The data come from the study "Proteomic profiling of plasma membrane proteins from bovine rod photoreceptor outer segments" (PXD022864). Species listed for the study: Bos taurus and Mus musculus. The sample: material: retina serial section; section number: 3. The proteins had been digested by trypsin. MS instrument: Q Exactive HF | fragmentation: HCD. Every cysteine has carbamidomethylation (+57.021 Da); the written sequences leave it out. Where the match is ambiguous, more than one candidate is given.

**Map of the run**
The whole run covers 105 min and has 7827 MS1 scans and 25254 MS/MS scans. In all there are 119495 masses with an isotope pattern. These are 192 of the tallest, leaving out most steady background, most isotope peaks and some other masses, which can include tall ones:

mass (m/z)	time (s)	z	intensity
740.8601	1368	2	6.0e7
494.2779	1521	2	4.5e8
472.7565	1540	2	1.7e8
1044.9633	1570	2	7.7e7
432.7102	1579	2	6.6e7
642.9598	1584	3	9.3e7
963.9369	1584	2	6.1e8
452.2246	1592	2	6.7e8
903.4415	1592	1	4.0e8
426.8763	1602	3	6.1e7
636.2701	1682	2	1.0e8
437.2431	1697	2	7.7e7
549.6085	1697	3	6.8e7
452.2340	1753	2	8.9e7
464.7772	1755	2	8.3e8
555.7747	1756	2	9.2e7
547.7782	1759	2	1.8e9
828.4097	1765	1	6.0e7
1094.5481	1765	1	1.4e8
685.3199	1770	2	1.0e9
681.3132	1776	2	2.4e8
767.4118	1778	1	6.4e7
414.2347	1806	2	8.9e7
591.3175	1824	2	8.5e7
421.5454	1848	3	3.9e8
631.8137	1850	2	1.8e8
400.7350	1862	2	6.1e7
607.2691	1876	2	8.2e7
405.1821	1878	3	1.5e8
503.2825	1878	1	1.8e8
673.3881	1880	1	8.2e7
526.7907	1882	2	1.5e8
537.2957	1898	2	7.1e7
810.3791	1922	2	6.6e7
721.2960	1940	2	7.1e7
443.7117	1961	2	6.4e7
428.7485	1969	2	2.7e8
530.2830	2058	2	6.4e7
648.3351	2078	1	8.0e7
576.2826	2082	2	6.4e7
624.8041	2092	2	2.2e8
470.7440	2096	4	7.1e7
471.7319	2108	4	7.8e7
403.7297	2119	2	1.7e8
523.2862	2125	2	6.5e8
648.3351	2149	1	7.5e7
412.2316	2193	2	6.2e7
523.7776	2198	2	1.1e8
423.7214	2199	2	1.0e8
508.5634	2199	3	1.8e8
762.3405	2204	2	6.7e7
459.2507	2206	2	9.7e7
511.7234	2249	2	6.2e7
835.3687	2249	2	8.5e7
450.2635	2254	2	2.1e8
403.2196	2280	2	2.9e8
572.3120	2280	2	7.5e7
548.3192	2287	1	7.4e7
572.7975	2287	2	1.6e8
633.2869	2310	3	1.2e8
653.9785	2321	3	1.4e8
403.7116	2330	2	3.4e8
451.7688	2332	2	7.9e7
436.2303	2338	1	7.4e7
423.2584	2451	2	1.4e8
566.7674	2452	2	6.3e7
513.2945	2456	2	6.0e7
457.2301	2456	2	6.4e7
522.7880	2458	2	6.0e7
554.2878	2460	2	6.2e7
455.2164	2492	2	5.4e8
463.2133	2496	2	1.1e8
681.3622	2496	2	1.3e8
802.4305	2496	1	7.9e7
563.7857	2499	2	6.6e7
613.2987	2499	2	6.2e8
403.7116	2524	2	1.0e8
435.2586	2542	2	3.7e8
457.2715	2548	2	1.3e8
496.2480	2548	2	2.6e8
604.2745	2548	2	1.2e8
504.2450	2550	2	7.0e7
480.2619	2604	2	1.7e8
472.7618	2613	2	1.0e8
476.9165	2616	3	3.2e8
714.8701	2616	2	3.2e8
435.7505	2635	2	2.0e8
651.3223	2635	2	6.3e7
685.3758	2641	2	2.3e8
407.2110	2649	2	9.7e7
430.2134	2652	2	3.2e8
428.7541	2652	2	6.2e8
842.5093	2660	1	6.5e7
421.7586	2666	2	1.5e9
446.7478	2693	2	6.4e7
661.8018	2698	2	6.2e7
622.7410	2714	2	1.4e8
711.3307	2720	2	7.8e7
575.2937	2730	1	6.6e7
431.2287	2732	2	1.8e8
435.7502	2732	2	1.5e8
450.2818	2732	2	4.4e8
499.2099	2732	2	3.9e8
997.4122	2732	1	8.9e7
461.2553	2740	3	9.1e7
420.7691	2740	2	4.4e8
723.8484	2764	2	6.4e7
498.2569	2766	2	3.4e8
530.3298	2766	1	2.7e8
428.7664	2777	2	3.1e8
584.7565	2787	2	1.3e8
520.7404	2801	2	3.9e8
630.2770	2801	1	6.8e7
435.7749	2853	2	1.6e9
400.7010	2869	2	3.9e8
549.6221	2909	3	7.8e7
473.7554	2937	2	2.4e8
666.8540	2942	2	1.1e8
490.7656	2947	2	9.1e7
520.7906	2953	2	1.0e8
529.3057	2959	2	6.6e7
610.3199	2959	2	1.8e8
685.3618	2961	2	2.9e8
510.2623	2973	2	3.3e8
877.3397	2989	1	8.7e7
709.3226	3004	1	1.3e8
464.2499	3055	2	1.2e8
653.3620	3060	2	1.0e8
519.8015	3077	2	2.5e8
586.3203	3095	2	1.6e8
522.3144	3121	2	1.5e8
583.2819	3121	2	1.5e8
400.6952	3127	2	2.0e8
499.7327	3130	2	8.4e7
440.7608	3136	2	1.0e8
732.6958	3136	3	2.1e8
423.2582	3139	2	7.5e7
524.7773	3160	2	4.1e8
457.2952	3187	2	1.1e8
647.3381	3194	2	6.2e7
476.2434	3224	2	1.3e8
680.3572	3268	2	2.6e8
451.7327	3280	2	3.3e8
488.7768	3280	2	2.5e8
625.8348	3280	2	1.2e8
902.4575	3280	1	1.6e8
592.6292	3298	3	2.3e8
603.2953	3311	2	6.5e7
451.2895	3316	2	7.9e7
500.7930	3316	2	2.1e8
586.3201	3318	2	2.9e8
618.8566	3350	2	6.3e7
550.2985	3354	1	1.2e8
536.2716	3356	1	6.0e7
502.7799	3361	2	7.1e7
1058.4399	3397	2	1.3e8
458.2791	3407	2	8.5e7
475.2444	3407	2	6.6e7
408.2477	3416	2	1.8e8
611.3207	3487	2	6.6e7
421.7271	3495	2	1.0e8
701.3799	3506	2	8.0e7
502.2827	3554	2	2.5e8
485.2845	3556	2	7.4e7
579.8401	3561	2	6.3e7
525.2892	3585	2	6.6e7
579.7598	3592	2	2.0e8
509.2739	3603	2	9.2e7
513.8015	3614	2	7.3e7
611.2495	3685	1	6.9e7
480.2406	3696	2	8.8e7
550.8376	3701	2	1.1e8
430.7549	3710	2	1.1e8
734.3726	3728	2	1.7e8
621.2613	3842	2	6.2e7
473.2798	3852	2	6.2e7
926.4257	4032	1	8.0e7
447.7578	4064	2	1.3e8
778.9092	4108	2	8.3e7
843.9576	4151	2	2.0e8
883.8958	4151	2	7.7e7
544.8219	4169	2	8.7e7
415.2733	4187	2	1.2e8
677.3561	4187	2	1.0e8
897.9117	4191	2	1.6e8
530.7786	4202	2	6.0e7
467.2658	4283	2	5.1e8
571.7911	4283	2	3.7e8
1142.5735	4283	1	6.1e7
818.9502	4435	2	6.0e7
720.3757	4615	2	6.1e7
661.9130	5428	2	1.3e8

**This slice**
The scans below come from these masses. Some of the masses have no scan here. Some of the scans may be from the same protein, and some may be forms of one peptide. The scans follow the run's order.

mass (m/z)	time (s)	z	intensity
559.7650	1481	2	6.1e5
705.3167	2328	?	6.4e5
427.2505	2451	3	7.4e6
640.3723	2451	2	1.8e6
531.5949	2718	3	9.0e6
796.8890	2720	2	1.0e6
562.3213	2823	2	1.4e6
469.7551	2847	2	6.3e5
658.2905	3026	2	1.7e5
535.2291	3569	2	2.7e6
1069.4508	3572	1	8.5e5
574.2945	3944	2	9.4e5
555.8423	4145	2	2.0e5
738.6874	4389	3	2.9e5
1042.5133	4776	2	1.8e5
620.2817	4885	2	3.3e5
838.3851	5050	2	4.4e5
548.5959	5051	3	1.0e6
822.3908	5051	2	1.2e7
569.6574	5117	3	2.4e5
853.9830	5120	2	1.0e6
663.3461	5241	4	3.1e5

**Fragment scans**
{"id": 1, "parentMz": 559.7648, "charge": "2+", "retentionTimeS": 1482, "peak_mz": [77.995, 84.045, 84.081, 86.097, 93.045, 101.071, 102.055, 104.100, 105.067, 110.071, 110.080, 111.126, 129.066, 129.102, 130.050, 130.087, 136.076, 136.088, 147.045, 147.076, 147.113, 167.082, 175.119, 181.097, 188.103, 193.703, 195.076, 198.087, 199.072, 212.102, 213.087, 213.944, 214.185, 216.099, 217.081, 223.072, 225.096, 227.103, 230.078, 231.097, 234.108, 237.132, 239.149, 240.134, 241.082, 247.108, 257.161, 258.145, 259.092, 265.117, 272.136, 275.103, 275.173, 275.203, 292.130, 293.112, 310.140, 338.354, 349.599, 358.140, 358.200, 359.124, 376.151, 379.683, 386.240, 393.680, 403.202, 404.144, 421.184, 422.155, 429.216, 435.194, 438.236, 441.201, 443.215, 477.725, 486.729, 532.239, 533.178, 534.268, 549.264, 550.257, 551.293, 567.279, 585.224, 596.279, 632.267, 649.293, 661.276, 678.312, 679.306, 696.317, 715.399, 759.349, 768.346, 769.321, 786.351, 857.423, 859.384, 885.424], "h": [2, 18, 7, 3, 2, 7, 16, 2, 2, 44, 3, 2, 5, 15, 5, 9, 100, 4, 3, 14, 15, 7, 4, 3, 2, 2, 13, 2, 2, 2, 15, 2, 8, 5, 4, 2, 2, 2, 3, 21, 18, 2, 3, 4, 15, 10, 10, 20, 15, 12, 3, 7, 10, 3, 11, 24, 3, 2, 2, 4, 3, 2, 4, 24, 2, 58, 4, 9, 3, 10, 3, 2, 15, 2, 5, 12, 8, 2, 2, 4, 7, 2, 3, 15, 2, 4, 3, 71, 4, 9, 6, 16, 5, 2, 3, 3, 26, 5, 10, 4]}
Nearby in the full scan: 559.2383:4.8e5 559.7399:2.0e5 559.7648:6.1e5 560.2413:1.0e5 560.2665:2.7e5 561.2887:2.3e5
What it could be:
1. RDYVDHVSQ: 99%
Matched peaks:
- 147.076: y1 +Q
- 234.108: y2 +S
- 272.136: b2 +RD
- 435.194: b3 +Y
- 534.268: b4 +V
- 649.293: b5 +D
- 786.351: b6 +H
- 393.680: b6²⁺
- 885.424: b7 +V
- 443.215: b7²⁺
- 486.729: b8²⁺ +S
- 129.066: y1-H2O
- 130.050: y1-NH3
- 216.099: y2-H2O
- 217.081: y2-NH3
- 632.267: b5-NH3
- 768.346: b6-H2O
- 769.321: b6-NH3
- 477.725: b8-H2O²⁺
- 857.423: a7
- 84.045: immonium Q-NH3
- 101.071: immonium Q
- 110.071: immonium H
- 136.076: immonium Y

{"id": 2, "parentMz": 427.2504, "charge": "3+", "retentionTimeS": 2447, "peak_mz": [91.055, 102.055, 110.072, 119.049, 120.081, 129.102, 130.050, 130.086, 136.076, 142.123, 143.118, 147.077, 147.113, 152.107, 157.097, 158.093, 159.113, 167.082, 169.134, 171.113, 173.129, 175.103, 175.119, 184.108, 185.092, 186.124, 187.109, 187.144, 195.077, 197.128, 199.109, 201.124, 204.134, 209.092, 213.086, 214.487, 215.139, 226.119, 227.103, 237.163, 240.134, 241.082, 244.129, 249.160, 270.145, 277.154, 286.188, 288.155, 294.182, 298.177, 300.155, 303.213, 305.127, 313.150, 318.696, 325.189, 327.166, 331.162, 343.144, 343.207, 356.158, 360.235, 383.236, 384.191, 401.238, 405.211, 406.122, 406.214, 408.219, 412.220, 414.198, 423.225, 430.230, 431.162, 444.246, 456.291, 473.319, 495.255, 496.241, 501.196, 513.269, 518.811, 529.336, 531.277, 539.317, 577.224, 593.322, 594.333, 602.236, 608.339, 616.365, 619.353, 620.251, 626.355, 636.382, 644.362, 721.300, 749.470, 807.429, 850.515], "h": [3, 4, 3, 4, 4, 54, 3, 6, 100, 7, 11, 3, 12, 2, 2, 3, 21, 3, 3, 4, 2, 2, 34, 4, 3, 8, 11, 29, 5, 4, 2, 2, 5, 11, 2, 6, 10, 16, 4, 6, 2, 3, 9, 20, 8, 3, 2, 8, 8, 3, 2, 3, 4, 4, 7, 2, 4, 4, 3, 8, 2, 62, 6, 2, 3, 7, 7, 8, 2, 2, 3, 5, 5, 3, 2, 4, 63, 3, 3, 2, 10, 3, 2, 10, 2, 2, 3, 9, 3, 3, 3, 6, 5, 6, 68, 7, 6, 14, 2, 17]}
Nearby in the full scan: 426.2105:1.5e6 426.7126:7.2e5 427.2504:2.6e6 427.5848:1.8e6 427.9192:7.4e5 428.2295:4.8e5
What it could be:
1. DKSVTIYLGKR: 98%
Matched peaks:
- 175.119: y1 +R
- 303.213: y2 +K
- 360.235: y3 +G
- 473.319: y4 +L
- 237.163: y4²⁺
- 636.382: y5 +Y
- 318.696: y5²⁺
- 749.470: y6 +I
- 850.515: y7 +T
- 518.811: y9²⁺ +SV
- 244.129: b2 +DK
- 331.162: b3 +S
- 430.230: b4 +V
- 531.277: b5 +T
- 644.362: b6 +I
- 807.429: b7 +Y
- 158.093: y1-NH3
- 286.188: y2-NH3
- 343.207: y3-NH3
- 456.291: y4-NH3
- 619.353: y5-NH3
- 226.119: b2-H2O
- 227.103: b2-NH3
- 313.150: b3-H2O
- 412.220: b4-H2O
- 513.269: b5-H2O
- 626.355: b6-H2O
- 616.365: a6
- 143.118: internal LG-CO
- 159.113: internal SV-CO
- 171.113: internal LG
- 173.129: internal VT-CO
- 186.124: internal GK
- 187.109: internal SV
- 187.144: internal TI-CO
- 197.128: internal TI-H2O
- 201.124: internal VT
- 215.139: internal TI
- 249.160: internal IY-CO
- 270.145: internal SVT-H2O
- 277.154: internal IY
- 288.155: internal SVT
- 401.238: internal SVTI
- 136.076: immonium Y

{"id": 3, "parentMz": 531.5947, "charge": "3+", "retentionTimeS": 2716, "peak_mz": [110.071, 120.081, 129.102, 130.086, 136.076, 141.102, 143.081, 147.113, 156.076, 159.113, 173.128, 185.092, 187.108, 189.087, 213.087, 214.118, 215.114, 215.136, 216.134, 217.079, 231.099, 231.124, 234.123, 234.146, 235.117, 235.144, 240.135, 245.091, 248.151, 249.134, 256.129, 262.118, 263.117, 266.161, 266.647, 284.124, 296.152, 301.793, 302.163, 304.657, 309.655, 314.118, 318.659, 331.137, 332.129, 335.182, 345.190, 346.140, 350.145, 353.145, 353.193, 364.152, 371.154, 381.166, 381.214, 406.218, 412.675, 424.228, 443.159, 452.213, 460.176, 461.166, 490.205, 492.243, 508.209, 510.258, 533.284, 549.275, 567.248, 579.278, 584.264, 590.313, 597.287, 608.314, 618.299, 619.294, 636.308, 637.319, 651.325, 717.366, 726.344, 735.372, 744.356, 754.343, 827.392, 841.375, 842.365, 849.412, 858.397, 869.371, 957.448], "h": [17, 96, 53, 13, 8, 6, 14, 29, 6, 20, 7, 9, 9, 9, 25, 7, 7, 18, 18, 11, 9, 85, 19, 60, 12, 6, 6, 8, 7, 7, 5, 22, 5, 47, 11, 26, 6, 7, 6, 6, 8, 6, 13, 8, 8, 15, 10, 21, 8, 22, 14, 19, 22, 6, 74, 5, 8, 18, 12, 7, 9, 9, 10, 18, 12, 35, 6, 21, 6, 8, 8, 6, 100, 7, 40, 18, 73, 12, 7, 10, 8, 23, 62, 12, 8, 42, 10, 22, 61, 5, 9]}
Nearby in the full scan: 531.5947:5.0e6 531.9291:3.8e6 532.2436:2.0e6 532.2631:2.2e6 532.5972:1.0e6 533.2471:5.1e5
What it could be:
1. KHPDASVNFSEFSK: 99%
Matched peaks:
- 147.113: y1 +K
- 234.146: y2 +S
- 381.214: y3 +F
- 510.258: y4 +E
- 597.287: y5 +S
- 744.356: y6 +F
- 858.397: y7 +N
- 266.161: b2 +KH
- 549.275: b5 +PDA
- 636.308: b6 +S
- 318.659: b6²⁺
- 735.372: b7 +V
- 849.412: b8 +N
- 129.102: y1-H2O
- 130.086: y1-NH3
- 216.134: y2-H2O
- 492.243: y4-H2O
- 579.278: y5-H2O
- 726.344: y6-H2O
- 841.375: y7-NH3
- 248.151: b2-H2O
- 249.134: b2-NH3
- 618.299: b6-H2O
- 309.655: b6-H2O²⁺
- 717.366: b7-H2O
- 608.314: a6
- 159.113: internal SV-CO
- 185.092: internal PD-CO
- 187.108: internal SV
- 213.087: internal PD
- 214.118: internal VN
- 234.123: internal NF-CO
- 235.117: internal HP
- 262.118: internal NF
- 284.124: internal PDA
- 346.140: internal FSE-H2O
- 350.145: internal HPD
- 364.152: internal FSE
- 371.154: internal PDAS
- 584.264: internal PDASVN
- 110.071: immonium H
- 120.081: immonium F

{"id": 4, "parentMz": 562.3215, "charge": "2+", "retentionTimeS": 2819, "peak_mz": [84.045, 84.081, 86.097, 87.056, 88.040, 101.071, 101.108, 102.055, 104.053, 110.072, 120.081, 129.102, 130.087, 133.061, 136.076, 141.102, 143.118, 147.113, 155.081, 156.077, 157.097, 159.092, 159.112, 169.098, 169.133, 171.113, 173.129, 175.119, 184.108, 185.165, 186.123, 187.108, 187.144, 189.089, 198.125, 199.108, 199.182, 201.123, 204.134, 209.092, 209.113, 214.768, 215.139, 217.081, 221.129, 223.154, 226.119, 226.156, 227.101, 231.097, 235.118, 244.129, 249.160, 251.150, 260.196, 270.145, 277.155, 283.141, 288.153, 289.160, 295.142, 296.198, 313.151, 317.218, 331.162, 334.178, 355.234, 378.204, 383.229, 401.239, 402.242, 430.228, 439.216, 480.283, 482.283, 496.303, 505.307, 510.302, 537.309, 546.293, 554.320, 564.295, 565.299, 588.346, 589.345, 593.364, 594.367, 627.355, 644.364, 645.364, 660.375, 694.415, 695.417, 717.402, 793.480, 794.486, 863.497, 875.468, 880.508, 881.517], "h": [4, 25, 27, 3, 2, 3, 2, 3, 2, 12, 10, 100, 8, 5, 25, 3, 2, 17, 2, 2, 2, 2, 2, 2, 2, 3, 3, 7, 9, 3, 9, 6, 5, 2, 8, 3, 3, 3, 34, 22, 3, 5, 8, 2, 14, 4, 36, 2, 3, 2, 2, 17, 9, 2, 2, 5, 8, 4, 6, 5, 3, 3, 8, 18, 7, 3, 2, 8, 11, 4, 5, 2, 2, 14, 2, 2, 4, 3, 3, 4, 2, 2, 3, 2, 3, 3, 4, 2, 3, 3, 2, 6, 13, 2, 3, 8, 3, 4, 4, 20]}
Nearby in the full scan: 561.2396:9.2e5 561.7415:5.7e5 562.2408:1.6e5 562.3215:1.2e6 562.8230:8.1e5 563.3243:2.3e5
Against scan 2, the neutral mass is about 156.10 Da lighter. Recurring here: that scan's b2, b3, b4 and b6. Shifted by that mass: that scan's y2 to 147.113 (y1 here), y3 to 204.134 (y2 here), y4 to 317.218 (y3 here), y5 to 480.283 (y4 here), y6 to 593.364 (y5 here).
What it could be:
1. DKSVTIYLGK: 99%
Matched peaks:
- 147.113: y1 +K
- 204.134: y2 +G
- 317.218: y3 +L
- 480.283: y4 +Y
- 593.364: y5 +I
- 694.415: y6 +T
- 793.480: y7 +V
- 880.508: y8 +S
- 244.129: b2 +DK
- 331.162: b3 +S
- 430.228: b4 +V
- 644.364: b6 +TI
- 129.102: y1-H2O
- 130.087: y1-NH3
- 186.123: y2-H2O
- 187.108: y2-NH3
- 863.497: y8-NH3
- 226.119: b2-H2O
- 227.101: b2-NH3
- 313.151: b3-H2O
- 88.040: a1
- 270.145: internal SVT-H2O
- 288.153: internal SVT
- 334.178: internal YLG
- 378.204: internal TIY
- 401.239: internal SVTI
- 84.081: immonium K-NH3
- 86.097: immonium L/I
- 101.108: immonium K
- 136.076: immonium Y

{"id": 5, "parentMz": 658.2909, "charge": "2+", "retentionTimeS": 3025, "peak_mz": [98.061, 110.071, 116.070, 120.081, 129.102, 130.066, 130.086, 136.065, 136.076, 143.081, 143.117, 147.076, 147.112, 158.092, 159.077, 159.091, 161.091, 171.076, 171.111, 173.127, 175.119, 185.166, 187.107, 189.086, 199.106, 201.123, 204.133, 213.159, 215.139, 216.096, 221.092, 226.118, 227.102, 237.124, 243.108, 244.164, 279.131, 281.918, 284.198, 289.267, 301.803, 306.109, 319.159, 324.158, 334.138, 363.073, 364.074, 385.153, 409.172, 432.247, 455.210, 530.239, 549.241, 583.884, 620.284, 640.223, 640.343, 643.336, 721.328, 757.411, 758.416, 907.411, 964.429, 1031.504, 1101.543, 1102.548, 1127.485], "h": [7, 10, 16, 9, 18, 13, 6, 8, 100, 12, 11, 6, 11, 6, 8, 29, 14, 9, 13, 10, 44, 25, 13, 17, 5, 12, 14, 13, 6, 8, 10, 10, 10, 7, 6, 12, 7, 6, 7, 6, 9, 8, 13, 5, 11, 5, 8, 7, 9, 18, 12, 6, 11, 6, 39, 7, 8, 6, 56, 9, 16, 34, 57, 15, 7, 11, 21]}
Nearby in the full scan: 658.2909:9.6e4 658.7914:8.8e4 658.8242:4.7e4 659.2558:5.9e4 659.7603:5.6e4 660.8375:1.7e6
What it could be:
1. STYGWTANMER: 99%
Matched peaks:
- 175.119: y1 +R
- 549.241: y4 +NME
- 620.284: y5 +A
- 721.328: y6 +T
- 907.411: y7 +W
- 964.429: y8 +G
- 1127.485: y9 +Y
- 189.086: b2 +ST
- 409.172: b4 +YG
- 158.092: y1-NH3
- 171.076: b2-H2O
- 334.138: b3-H2O
- 161.091: a2
- 324.158: a3
- 221.092: internal YG
- 136.076: immonium Y
- 159.091: immonium W

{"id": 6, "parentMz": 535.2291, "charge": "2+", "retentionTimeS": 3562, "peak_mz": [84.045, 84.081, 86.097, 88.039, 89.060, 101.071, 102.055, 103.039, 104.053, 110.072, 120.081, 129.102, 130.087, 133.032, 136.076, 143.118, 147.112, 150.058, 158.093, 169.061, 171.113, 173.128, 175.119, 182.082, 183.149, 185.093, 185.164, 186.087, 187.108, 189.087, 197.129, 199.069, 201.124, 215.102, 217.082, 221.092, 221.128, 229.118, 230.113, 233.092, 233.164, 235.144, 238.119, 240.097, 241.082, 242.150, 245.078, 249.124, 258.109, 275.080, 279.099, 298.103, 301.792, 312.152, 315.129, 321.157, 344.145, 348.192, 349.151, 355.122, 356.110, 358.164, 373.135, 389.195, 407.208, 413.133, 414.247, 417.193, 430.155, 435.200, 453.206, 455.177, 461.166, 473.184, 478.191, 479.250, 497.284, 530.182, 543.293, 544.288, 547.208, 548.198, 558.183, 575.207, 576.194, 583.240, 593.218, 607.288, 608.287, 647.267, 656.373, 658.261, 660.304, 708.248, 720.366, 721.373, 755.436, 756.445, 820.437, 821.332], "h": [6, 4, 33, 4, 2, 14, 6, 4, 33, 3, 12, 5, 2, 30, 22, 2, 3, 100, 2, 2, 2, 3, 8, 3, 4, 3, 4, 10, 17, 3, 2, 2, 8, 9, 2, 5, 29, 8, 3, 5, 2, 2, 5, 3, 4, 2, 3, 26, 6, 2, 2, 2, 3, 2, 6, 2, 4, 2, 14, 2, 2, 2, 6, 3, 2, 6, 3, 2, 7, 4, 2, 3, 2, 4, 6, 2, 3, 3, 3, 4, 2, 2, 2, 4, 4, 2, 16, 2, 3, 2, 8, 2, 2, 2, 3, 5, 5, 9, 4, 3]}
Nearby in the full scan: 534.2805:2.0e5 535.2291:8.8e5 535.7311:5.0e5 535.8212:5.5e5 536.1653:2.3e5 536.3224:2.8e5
What it could be:
1. YGQEDIDVM: 98%
Matched peaks:
- 150.058: y1 +M
- 249.124: y2 +V
- 221.092: b2 +YG
- 349.151: b3 +Q
- 478.191: b4 +E
- 593.218: b5 +D
- 821.332: b7 +ID
- 461.166: b4-NH3
- 575.207: b5-H2O
- 576.194: b5-NH3
- 321.157: a3
- 158.093: internal GQ-CO
- 186.087: internal GQ
- 187.108: internal DV-CO
- 201.124: internal DI-CO
- 215.102: internal DV
- 217.082: internal ED-CO
- 229.118: internal DI
- 230.113: internal QE-CO
- 240.097: internal QE-H2O
- 245.078: internal ED
- 258.109: internal QE
- 315.129: internal GQE
- 344.145: internal DID
- 355.122: internal QED-H2O
- 358.164: internal EDI
- 373.135: internal QED
- 430.155: internal GQED
- 473.184: internal EDID
- 84.045: immonium E-H2O
- 86.097: immonium L/I
- 88.039: immonium D
- 101.071: immonium Q
- 102.055: immonium E
- 104.053: immonium M
- 136.076: immonium Y

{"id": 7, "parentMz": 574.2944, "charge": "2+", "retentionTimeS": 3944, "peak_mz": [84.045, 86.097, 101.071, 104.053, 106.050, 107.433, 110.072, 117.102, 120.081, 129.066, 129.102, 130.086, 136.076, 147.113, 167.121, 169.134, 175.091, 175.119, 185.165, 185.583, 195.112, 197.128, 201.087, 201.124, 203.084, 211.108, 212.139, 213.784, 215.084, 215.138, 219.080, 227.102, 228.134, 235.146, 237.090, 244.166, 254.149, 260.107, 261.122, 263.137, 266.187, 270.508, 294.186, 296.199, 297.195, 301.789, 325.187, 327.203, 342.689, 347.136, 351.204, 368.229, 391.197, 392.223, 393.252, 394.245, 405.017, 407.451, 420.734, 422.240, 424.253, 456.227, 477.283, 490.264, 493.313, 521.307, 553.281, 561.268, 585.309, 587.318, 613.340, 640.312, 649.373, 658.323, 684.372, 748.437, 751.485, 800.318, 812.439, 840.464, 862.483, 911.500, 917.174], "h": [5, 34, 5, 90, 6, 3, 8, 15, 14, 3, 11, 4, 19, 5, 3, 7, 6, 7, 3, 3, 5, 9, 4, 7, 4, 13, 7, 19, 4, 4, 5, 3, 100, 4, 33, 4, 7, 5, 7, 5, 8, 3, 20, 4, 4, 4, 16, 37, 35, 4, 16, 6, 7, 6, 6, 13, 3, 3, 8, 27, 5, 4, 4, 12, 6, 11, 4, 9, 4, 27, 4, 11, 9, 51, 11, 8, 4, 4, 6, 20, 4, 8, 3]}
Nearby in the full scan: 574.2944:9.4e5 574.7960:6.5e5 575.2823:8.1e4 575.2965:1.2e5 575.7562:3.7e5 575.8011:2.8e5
What it could be:
1. VQVYPPVGAMS: 99%
Matched peaks:
- 106.050: y1 +S
- 237.090: y2 +M
- 561.268: y6
- 658.323: y7 +P
- 228.134: b2 +VQ
- 327.203: b3 +V
- 490.264: b4 +Y
- 587.318: b5 +P
- 684.372: b6 +P
- 840.464: b8 +VG
- 911.500: b9 +A
- 219.080: y2-H2O
- 347.136: y4-H2O
- 640.312: y7-H2O
- 211.108: b2-NH3
- 129.066: internal GA
- 169.134: internal PV-CO
- 175.091: internal AM-CO
- 195.112: internal PP
- 197.128: internal PV
- 203.084: internal AM
- 235.146: internal VY-CO
- 254.149: internal PVG
- 260.107: internal GAM
- 261.122: internal YP
- 263.137: internal VY
- 325.187: internal PVGA
- 351.204: internal PPVG
- 391.197: internal QVY
- 422.240: internal PPVGA
- 456.227: internal PVGAM
- 553.281: internal PPVGAM
- 84.045: immonium Q-NH3
- 101.071: immonium Q
- 104.053: immonium M
- 136.076: immonium Y

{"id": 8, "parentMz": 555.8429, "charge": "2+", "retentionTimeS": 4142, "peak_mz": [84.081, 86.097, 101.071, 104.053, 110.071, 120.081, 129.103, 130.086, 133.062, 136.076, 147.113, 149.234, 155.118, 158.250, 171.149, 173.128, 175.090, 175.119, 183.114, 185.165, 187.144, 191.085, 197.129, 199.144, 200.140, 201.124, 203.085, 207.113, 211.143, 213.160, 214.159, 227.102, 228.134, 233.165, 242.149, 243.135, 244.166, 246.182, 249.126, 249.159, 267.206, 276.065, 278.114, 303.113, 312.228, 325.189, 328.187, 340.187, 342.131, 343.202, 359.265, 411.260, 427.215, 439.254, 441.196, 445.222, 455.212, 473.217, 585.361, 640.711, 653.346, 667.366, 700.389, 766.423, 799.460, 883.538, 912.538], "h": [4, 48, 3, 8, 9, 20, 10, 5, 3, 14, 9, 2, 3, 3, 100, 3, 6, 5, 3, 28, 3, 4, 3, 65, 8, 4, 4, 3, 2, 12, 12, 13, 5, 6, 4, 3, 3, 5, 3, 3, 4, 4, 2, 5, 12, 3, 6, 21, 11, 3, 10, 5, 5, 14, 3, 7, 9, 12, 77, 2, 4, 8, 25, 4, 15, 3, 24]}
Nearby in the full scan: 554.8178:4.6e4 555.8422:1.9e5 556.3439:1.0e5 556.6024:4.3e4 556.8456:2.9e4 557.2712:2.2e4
What it could be:
1. VVLVDPELVK: 99%
Matched peaks:
- 147.113: y1 +K
- 246.182: y2 +V
- 359.265: y3 +L
- 585.361: y5 +PE
- 700.389: y6 +D
- 799.460: y7 +V
- 912.538: y8 +L
- 199.144: b2 +VV
- 312.228: b3 +L
- 129.103: y1-H2O
- 130.086: y1-NH3
- 171.149: a2
- 185.165: internal VL-CO
- 213.160: internal VL
- 227.102: internal PE
- 243.135: internal EL
- 328.187: internal LVD
- 340.187: internal PEL
- 342.131: internal DPE
- 439.254: internal PELV
- 441.196: internal VDPE
- 455.212: internal DPEL
- 84.081: immonium K-NH3
- 86.097: immonium L/I

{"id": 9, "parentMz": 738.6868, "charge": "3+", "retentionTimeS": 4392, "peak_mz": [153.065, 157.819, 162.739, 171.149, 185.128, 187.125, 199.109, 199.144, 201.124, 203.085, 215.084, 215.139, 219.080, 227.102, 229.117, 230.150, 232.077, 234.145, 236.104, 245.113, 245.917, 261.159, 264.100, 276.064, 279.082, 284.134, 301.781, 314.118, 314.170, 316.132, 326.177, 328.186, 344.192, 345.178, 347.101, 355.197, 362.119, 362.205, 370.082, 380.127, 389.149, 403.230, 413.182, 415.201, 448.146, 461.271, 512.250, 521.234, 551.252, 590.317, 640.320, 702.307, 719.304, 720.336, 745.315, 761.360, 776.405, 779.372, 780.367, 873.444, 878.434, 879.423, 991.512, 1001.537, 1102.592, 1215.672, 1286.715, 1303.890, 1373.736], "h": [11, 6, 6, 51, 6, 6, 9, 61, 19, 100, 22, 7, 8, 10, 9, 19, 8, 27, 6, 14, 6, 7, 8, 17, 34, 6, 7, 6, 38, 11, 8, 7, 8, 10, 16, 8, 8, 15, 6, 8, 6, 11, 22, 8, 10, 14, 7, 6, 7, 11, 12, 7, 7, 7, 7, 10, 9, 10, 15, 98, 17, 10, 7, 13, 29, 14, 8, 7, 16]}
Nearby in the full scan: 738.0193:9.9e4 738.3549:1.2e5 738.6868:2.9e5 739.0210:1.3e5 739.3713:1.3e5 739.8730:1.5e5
What it could be: no reliable match

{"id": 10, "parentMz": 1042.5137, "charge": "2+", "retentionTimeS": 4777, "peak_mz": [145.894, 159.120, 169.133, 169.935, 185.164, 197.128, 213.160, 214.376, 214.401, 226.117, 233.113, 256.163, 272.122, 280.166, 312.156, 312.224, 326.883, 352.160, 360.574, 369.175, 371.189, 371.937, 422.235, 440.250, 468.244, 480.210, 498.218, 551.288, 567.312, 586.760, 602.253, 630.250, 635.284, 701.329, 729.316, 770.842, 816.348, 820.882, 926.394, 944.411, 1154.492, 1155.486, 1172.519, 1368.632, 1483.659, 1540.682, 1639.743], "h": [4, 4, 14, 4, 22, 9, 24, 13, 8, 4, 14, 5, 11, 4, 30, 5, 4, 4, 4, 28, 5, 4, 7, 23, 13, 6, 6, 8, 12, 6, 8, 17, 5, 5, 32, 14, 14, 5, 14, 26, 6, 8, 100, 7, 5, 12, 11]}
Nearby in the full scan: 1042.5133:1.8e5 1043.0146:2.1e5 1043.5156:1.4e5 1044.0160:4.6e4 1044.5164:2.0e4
What it could be:
1. DYVDHVSQVEPVDGVVLVD: 99%
Matched peaks:
- 233.113: y2 +VD
- 630.250: b5
- 729.316: b6 +V
- 816.348: b7 +S
- 944.411: b8 +Q
- 1172.519: b10 +VE
- 586.760: b10²⁺
- 635.284: b11²⁺ +P
- 1368.632: b12 +V
- 1483.659: b13 +D
- 1540.682: b14 +G
- 770.842: b14²⁺
- 1639.743: b15 +V
- 926.394: b8-H2O
- 1154.492: b10-H2O
- 1155.486: b10-NH3
- 602.253: a5
- 169.133: internal PV-CO
- 185.164: internal VL-CO
- 197.128: internal PV
- 213.160: internal VL
- 256.163: internal GVV
- 272.122: internal VDG
- 312.156: internal PVD
- 312.224: internal VVL
- 352.160: internal VDH
- 369.175: internal PVDG
- 371.189: internal VDGV
- 468.244: internal PVDGV
- 567.312: internal PVDGVV

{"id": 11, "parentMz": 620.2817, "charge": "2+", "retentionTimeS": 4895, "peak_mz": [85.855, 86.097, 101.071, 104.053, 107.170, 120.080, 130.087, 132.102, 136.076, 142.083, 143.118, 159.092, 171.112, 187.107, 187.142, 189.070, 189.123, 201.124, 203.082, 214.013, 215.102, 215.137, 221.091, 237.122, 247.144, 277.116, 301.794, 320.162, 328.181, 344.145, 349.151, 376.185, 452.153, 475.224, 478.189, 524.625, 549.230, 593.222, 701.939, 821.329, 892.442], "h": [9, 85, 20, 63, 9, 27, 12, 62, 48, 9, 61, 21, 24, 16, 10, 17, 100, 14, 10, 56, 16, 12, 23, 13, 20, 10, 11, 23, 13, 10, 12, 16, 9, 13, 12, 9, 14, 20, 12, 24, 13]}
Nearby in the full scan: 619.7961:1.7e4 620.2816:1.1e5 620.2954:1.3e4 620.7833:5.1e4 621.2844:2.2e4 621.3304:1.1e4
Relative to scan 6, the neutral mass is about 170.11 Da heavier. Recurring here: scan 6's b2, b3, b4, b5 and b7. Moved by the same mass: that scan's y1 to 320.162 (y3 here).
What it could be:
1. YGQEDIDVMGL: 99%
Matched peaks:
- 132.102: y1 +L
- 189.123: y2 +G
- 320.162: y3 +M
- 221.091: b2 +YG
- 349.151: b3 +Q
- 478.189: b4 +E
- 593.222: b5 +D
- 821.329: b7 +ID
- 171.112: y2-H2O
- 203.082: b2-H2O
- 187.107: internal DV-CO
- 189.070: internal MG
- 215.102: internal DV
- 344.145: internal DID
- 86.097: immonium L/I
- 101.071: immonium Q
- 104.053: immonium M
- 136.076: immonium Y

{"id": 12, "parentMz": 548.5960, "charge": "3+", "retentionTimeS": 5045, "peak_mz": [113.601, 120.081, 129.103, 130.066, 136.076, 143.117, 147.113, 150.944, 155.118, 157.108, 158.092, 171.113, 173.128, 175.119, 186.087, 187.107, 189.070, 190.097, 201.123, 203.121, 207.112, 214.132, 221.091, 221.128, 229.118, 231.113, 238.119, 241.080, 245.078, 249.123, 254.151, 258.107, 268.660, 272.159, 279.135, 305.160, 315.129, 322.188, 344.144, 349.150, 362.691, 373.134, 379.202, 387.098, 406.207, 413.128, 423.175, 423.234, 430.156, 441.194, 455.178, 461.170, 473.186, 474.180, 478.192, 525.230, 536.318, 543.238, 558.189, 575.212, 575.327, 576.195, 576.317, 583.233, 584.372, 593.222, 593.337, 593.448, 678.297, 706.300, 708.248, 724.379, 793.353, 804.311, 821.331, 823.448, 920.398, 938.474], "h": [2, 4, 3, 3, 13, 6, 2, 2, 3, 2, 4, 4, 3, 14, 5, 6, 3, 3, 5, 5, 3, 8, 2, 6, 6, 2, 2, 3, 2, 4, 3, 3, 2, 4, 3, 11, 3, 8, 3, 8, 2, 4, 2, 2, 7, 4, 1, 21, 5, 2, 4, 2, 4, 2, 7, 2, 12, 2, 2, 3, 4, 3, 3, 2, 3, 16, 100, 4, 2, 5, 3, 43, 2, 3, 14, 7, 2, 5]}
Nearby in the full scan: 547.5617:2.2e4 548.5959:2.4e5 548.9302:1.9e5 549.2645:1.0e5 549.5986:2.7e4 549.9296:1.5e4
Compared with scan 11, the neutral mass is about 404.22 Da heavier. Shared peaks include scan 11's b2, b3, b4, b5 and b7. Moved by the same mass: that scan's y1 to 536.318 (y4 here), y2 to 593.337 (y5 here), y3 to 724.379 (y6 here).
What it could be:
1. YGQEDIDVMGLTFR: 99%
Matched peaks:
- 175.119: y1 +R
- 322.188: y2 +F
- 423.234: y3 +T
- 536.318: y4 +L
- 268.660: y4²⁺
- 593.337: y5 +G
- 724.379: y6 +M
- 362.691: y6²⁺
- 823.448: y7 +V
- 938.474: y8 +D
- 221.091: b2 +YG
- 349.150: b3 +Q
- 478.192: b4 +E
- 593.222: b5 +D
- 706.300: b6 +I
- 821.331: b7 +D
- 920.398: b8 +V
- 157.108: y1-H2O
- 158.092: y1-NH3
- 305.160: y2-NH3
- 406.207: y3-NH3
- 575.327: y5-H2O
- 576.317: y5-NH3
- 461.170: b4-NH3
- 575.212: b5-H2O
- 576.195: b5-NH3
- 143.117: internal GL-CO
- 171.113: internal GL
- 186.087: internal GQ
- 189.070: internal MG
- 201.123: internal DI-CO
- 221.128: internal TF-CO
- 229.118: internal DI
- 231.113: internal TF-H2O
- 245.078: internal ED
- 249.123: internal TF
- 254.151: internal GLT-H2O
- 258.107: internal QE
- 272.159: internal GLT
- 315.129: internal GQE
- 344.144: internal DID
- 373.134: internal QED
- 430.156: internal GQED
- 473.186: internal EDID
- 120.081: immonium F
- 136.076: immonium Y

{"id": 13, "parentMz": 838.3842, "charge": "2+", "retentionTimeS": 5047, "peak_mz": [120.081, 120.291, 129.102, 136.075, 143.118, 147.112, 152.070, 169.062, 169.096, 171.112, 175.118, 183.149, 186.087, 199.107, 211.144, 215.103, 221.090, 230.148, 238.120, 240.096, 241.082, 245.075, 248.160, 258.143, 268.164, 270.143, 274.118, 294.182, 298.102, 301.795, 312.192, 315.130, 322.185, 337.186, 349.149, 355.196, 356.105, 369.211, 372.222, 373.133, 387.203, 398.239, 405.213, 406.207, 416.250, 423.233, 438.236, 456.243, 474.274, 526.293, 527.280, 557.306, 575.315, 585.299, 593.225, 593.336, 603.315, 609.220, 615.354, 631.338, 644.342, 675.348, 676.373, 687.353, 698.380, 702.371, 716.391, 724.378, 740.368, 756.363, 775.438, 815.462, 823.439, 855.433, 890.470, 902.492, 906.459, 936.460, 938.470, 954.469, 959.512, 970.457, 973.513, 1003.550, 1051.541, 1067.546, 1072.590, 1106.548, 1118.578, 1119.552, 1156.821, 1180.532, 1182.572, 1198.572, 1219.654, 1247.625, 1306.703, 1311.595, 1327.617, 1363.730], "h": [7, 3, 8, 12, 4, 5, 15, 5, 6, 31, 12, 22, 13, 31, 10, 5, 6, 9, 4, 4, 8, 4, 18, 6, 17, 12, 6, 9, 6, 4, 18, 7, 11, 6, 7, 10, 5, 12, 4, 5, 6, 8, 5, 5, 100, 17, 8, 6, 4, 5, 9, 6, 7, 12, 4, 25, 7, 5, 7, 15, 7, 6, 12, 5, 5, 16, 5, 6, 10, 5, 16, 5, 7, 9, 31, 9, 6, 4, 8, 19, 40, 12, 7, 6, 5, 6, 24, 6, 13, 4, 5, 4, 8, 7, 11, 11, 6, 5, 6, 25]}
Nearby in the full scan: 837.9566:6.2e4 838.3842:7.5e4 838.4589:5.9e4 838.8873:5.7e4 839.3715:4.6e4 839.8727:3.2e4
What it could be:
1. YGQEDIDVM[Dioxidation]GLTFR: 35%
Matched peaks:
- 175.118: y1 +R
- 322.185: y2 +F
- 423.233: y3 +T
- 593.336: y5 +GL
- 756.363: y6 +M[Dioxidation]
- 855.433: y7 +V
- 970.457: y8 +D
- 1198.572: y10 +DI
- 1327.617: y11 +E
- 221.090: b2 +YG
- 349.149: b3 +Q
- 593.225: b5 +ED
- 406.207: y3-NH3
- 120.081: immonium F
- 136.075: immonium Y

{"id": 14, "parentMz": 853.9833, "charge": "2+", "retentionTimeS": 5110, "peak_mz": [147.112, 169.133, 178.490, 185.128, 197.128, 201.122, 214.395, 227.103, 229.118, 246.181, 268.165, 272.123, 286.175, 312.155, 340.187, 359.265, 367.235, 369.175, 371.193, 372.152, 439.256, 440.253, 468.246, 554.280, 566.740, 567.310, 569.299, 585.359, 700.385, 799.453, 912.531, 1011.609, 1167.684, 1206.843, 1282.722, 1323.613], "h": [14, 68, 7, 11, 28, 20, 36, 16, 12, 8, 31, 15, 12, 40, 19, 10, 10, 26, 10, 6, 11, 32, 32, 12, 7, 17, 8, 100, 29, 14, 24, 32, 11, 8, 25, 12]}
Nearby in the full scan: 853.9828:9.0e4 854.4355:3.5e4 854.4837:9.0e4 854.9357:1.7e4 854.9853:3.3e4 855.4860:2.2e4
Against scan 8, the neutral mass is about 596.28 Da heavier. Recurring here: that scan's y1, y2, y3, y5, y6, y7 and y8.
What it could be:
1. VEPVDGVVLVDPELVK: 99%
Matched peaks:
- 147.112: y1 +K
- 246.181: y2 +V
- 359.265: y3 +L
- 585.359: y5 +PE
- 700.385: y6 +D
- 799.453: y7 +V
- 912.531: y8 +L
- 1011.609: y9 +V
- 1167.684: y11 +GV
- 1282.722: y12 +D
- 229.118: b2 +VE
- 201.122: a2
- 272.123: internal VDG
- 312.155: internal PVD
- 340.187: internal PEL
- 369.175: internal PVDG
- 371.193: internal VDGV
- 439.256: internal PELV
- 468.246: internal PVDGV
- 567.310: internal PVDGVV

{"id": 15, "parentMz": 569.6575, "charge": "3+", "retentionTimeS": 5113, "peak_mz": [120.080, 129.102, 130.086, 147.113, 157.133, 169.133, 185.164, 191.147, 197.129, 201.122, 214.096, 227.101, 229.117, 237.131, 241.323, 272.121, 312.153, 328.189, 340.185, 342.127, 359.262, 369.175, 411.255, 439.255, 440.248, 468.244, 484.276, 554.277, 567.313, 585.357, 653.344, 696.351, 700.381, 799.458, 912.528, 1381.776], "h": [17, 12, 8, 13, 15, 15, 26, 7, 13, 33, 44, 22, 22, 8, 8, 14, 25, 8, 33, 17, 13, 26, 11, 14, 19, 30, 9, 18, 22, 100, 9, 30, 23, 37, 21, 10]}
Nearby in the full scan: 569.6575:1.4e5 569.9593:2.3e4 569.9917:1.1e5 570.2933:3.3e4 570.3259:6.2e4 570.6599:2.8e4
The same neutral mass as scan 14, in a different charge state and at about the same time. Recurring here: that scan's b2, y1, y3, y5, y6, y7 and y8.
What it could be:
1. VEPVDGVVLVDPELVK: 99%
Matched peaks:
- 147.113: y1 +K
- 359.262: y3 +LV
- 585.357: y5 +PE
- 700.381: y6 +D
- 799.458: y7 +V
- 912.528: y8 +L
- 1381.776: y13
- 229.117: b2 +VE
- 696.351: b7
- 129.102: y1-H2O
- 130.086: y1-NH3
- 201.122: a2
- 169.133: internal PV-CO
- 197.129: internal PV
- 227.101: internal EP
- 272.121: internal VDG
- 312.153: internal PVD
- 340.185: internal PEL
- 342.127: internal DPE
- 369.175: internal PVDG
- 439.255: internal PELV
- 468.244: internal PVDGV
- 567.313: internal PVDGVV

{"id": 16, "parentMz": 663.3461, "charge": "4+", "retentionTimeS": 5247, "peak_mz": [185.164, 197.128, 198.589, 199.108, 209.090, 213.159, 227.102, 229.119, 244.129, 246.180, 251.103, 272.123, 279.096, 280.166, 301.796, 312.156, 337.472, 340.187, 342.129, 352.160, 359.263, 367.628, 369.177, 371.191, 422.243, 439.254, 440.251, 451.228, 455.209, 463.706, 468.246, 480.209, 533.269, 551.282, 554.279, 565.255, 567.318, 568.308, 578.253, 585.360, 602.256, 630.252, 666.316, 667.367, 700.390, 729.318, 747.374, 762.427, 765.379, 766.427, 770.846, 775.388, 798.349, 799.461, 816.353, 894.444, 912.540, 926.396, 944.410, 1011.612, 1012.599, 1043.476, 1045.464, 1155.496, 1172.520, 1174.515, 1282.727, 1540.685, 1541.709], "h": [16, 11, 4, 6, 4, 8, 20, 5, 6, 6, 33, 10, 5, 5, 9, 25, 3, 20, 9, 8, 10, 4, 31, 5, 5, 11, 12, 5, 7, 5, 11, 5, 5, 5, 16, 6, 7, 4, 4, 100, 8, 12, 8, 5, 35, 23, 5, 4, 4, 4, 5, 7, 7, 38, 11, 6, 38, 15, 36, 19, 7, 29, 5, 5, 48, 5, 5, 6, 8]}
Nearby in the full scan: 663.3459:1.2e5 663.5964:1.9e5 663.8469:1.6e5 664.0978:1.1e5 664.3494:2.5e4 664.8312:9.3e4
Against scan 10, this peptide measures about 566.34 Da heavier. Recurring here: that scan's b5, b6, b7, b8, b10, b14 and b14²⁺. Moved by the same mass: scan 10's y2 to 799.461 (y7 here).
What it could be:
1. DYVDHVSQVEPVDGVVLVDPELVK: 99%
Matched peaks:
- 246.180: y2 +VK
- 359.263: y3 +L
- 585.360: y5 +PE
- 700.390: y6 +D
- 799.461: y7 +V
- 912.540: y8 +L
- 1011.612: y9 +V
- 1282.727: y12 +DGV
- 279.096: b2 +DY
- 630.252: b5 +VDH
- 729.318: b6 +V
- 816.353: b7 +S
- 944.410: b8 +Q
- 1043.476: b9 +V
- 1172.520: b10 +E
- 1540.685: b14
- 770.846: b14²⁺
- 798.349: b7-H2O
- 926.396: b8-H2O
- 463.706: b8-H2O²⁺
- 1155.496: b10-NH3
- 578.253: b10-NH3²⁺
- 251.103: a2
- 602.256: a5
- 185.164: internal VL-CO
- 197.128: internal PV
- 199.108: internal EP-CO
- 209.090: internal EP-H2O
- 213.159: internal VL
- 227.102: internal EP
- 229.119: internal VE
- 272.123: internal VDG
- 312.156: internal PVD
- 340.187: internal PEL
- 342.129: internal DPE
- 352.160: internal VDH
- 369.177: internal PVDG
- 371.191: internal VDGV
- 439.254: internal PELV
- 451.228: internal VDHV
- 468.246: internal PVDGV

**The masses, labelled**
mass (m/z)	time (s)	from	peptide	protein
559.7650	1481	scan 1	RDYVDHVSQ	Sag
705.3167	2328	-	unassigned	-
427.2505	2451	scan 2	DKSVTIYLGKR	Sag
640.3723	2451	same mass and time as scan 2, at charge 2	DKSVTIYLGKR	Sag
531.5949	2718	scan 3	KHPDASVNFSEFSK	Hmgb1
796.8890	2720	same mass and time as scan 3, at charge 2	KHPDASVNFSEFSK	Hmgb1
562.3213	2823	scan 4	DKSVTIYLGK	Sag
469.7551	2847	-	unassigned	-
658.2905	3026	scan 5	STYGWTANMER	Hsp90aa1 (or a close relative)
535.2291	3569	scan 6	YGQEDIDVM	Sag
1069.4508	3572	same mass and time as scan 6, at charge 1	YGQEDIDVM	Sag
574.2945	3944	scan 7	VQVYPPVGAMS	Sag
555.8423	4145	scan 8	VVLVDPELVK	Sag
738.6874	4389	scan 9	unassigned	-
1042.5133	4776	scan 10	DYVDHVSQVEPVDGVVLVD	Sag
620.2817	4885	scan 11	YGQEDIDVMGL	Sag
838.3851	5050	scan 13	YGQEDIDVM[Dioxidation]GLTFR (only a guess)	Sag, if the peptide is right
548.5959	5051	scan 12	YGQEDIDVMGLTFR	Sag
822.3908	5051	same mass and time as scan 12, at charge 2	YGQEDIDVMGLTFR	Sag
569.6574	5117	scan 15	VEPVDGVVLVDPELVK	Sag
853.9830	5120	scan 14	VEPVDGVVLVDPELVK	Sag
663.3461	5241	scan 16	DYVDHVSQVEPVDGVVLVDPELVK	Sag

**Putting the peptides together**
- Scans 1, 2, 4, 6, 7, 8, 10, 11, 12, 14, 15 and 16: 11 peptides of S-arrestin (Sag, P20443). These scans cover residues 20-54, 68-81 and 89-99 of its 403 residues. Scan 13 may belong here too.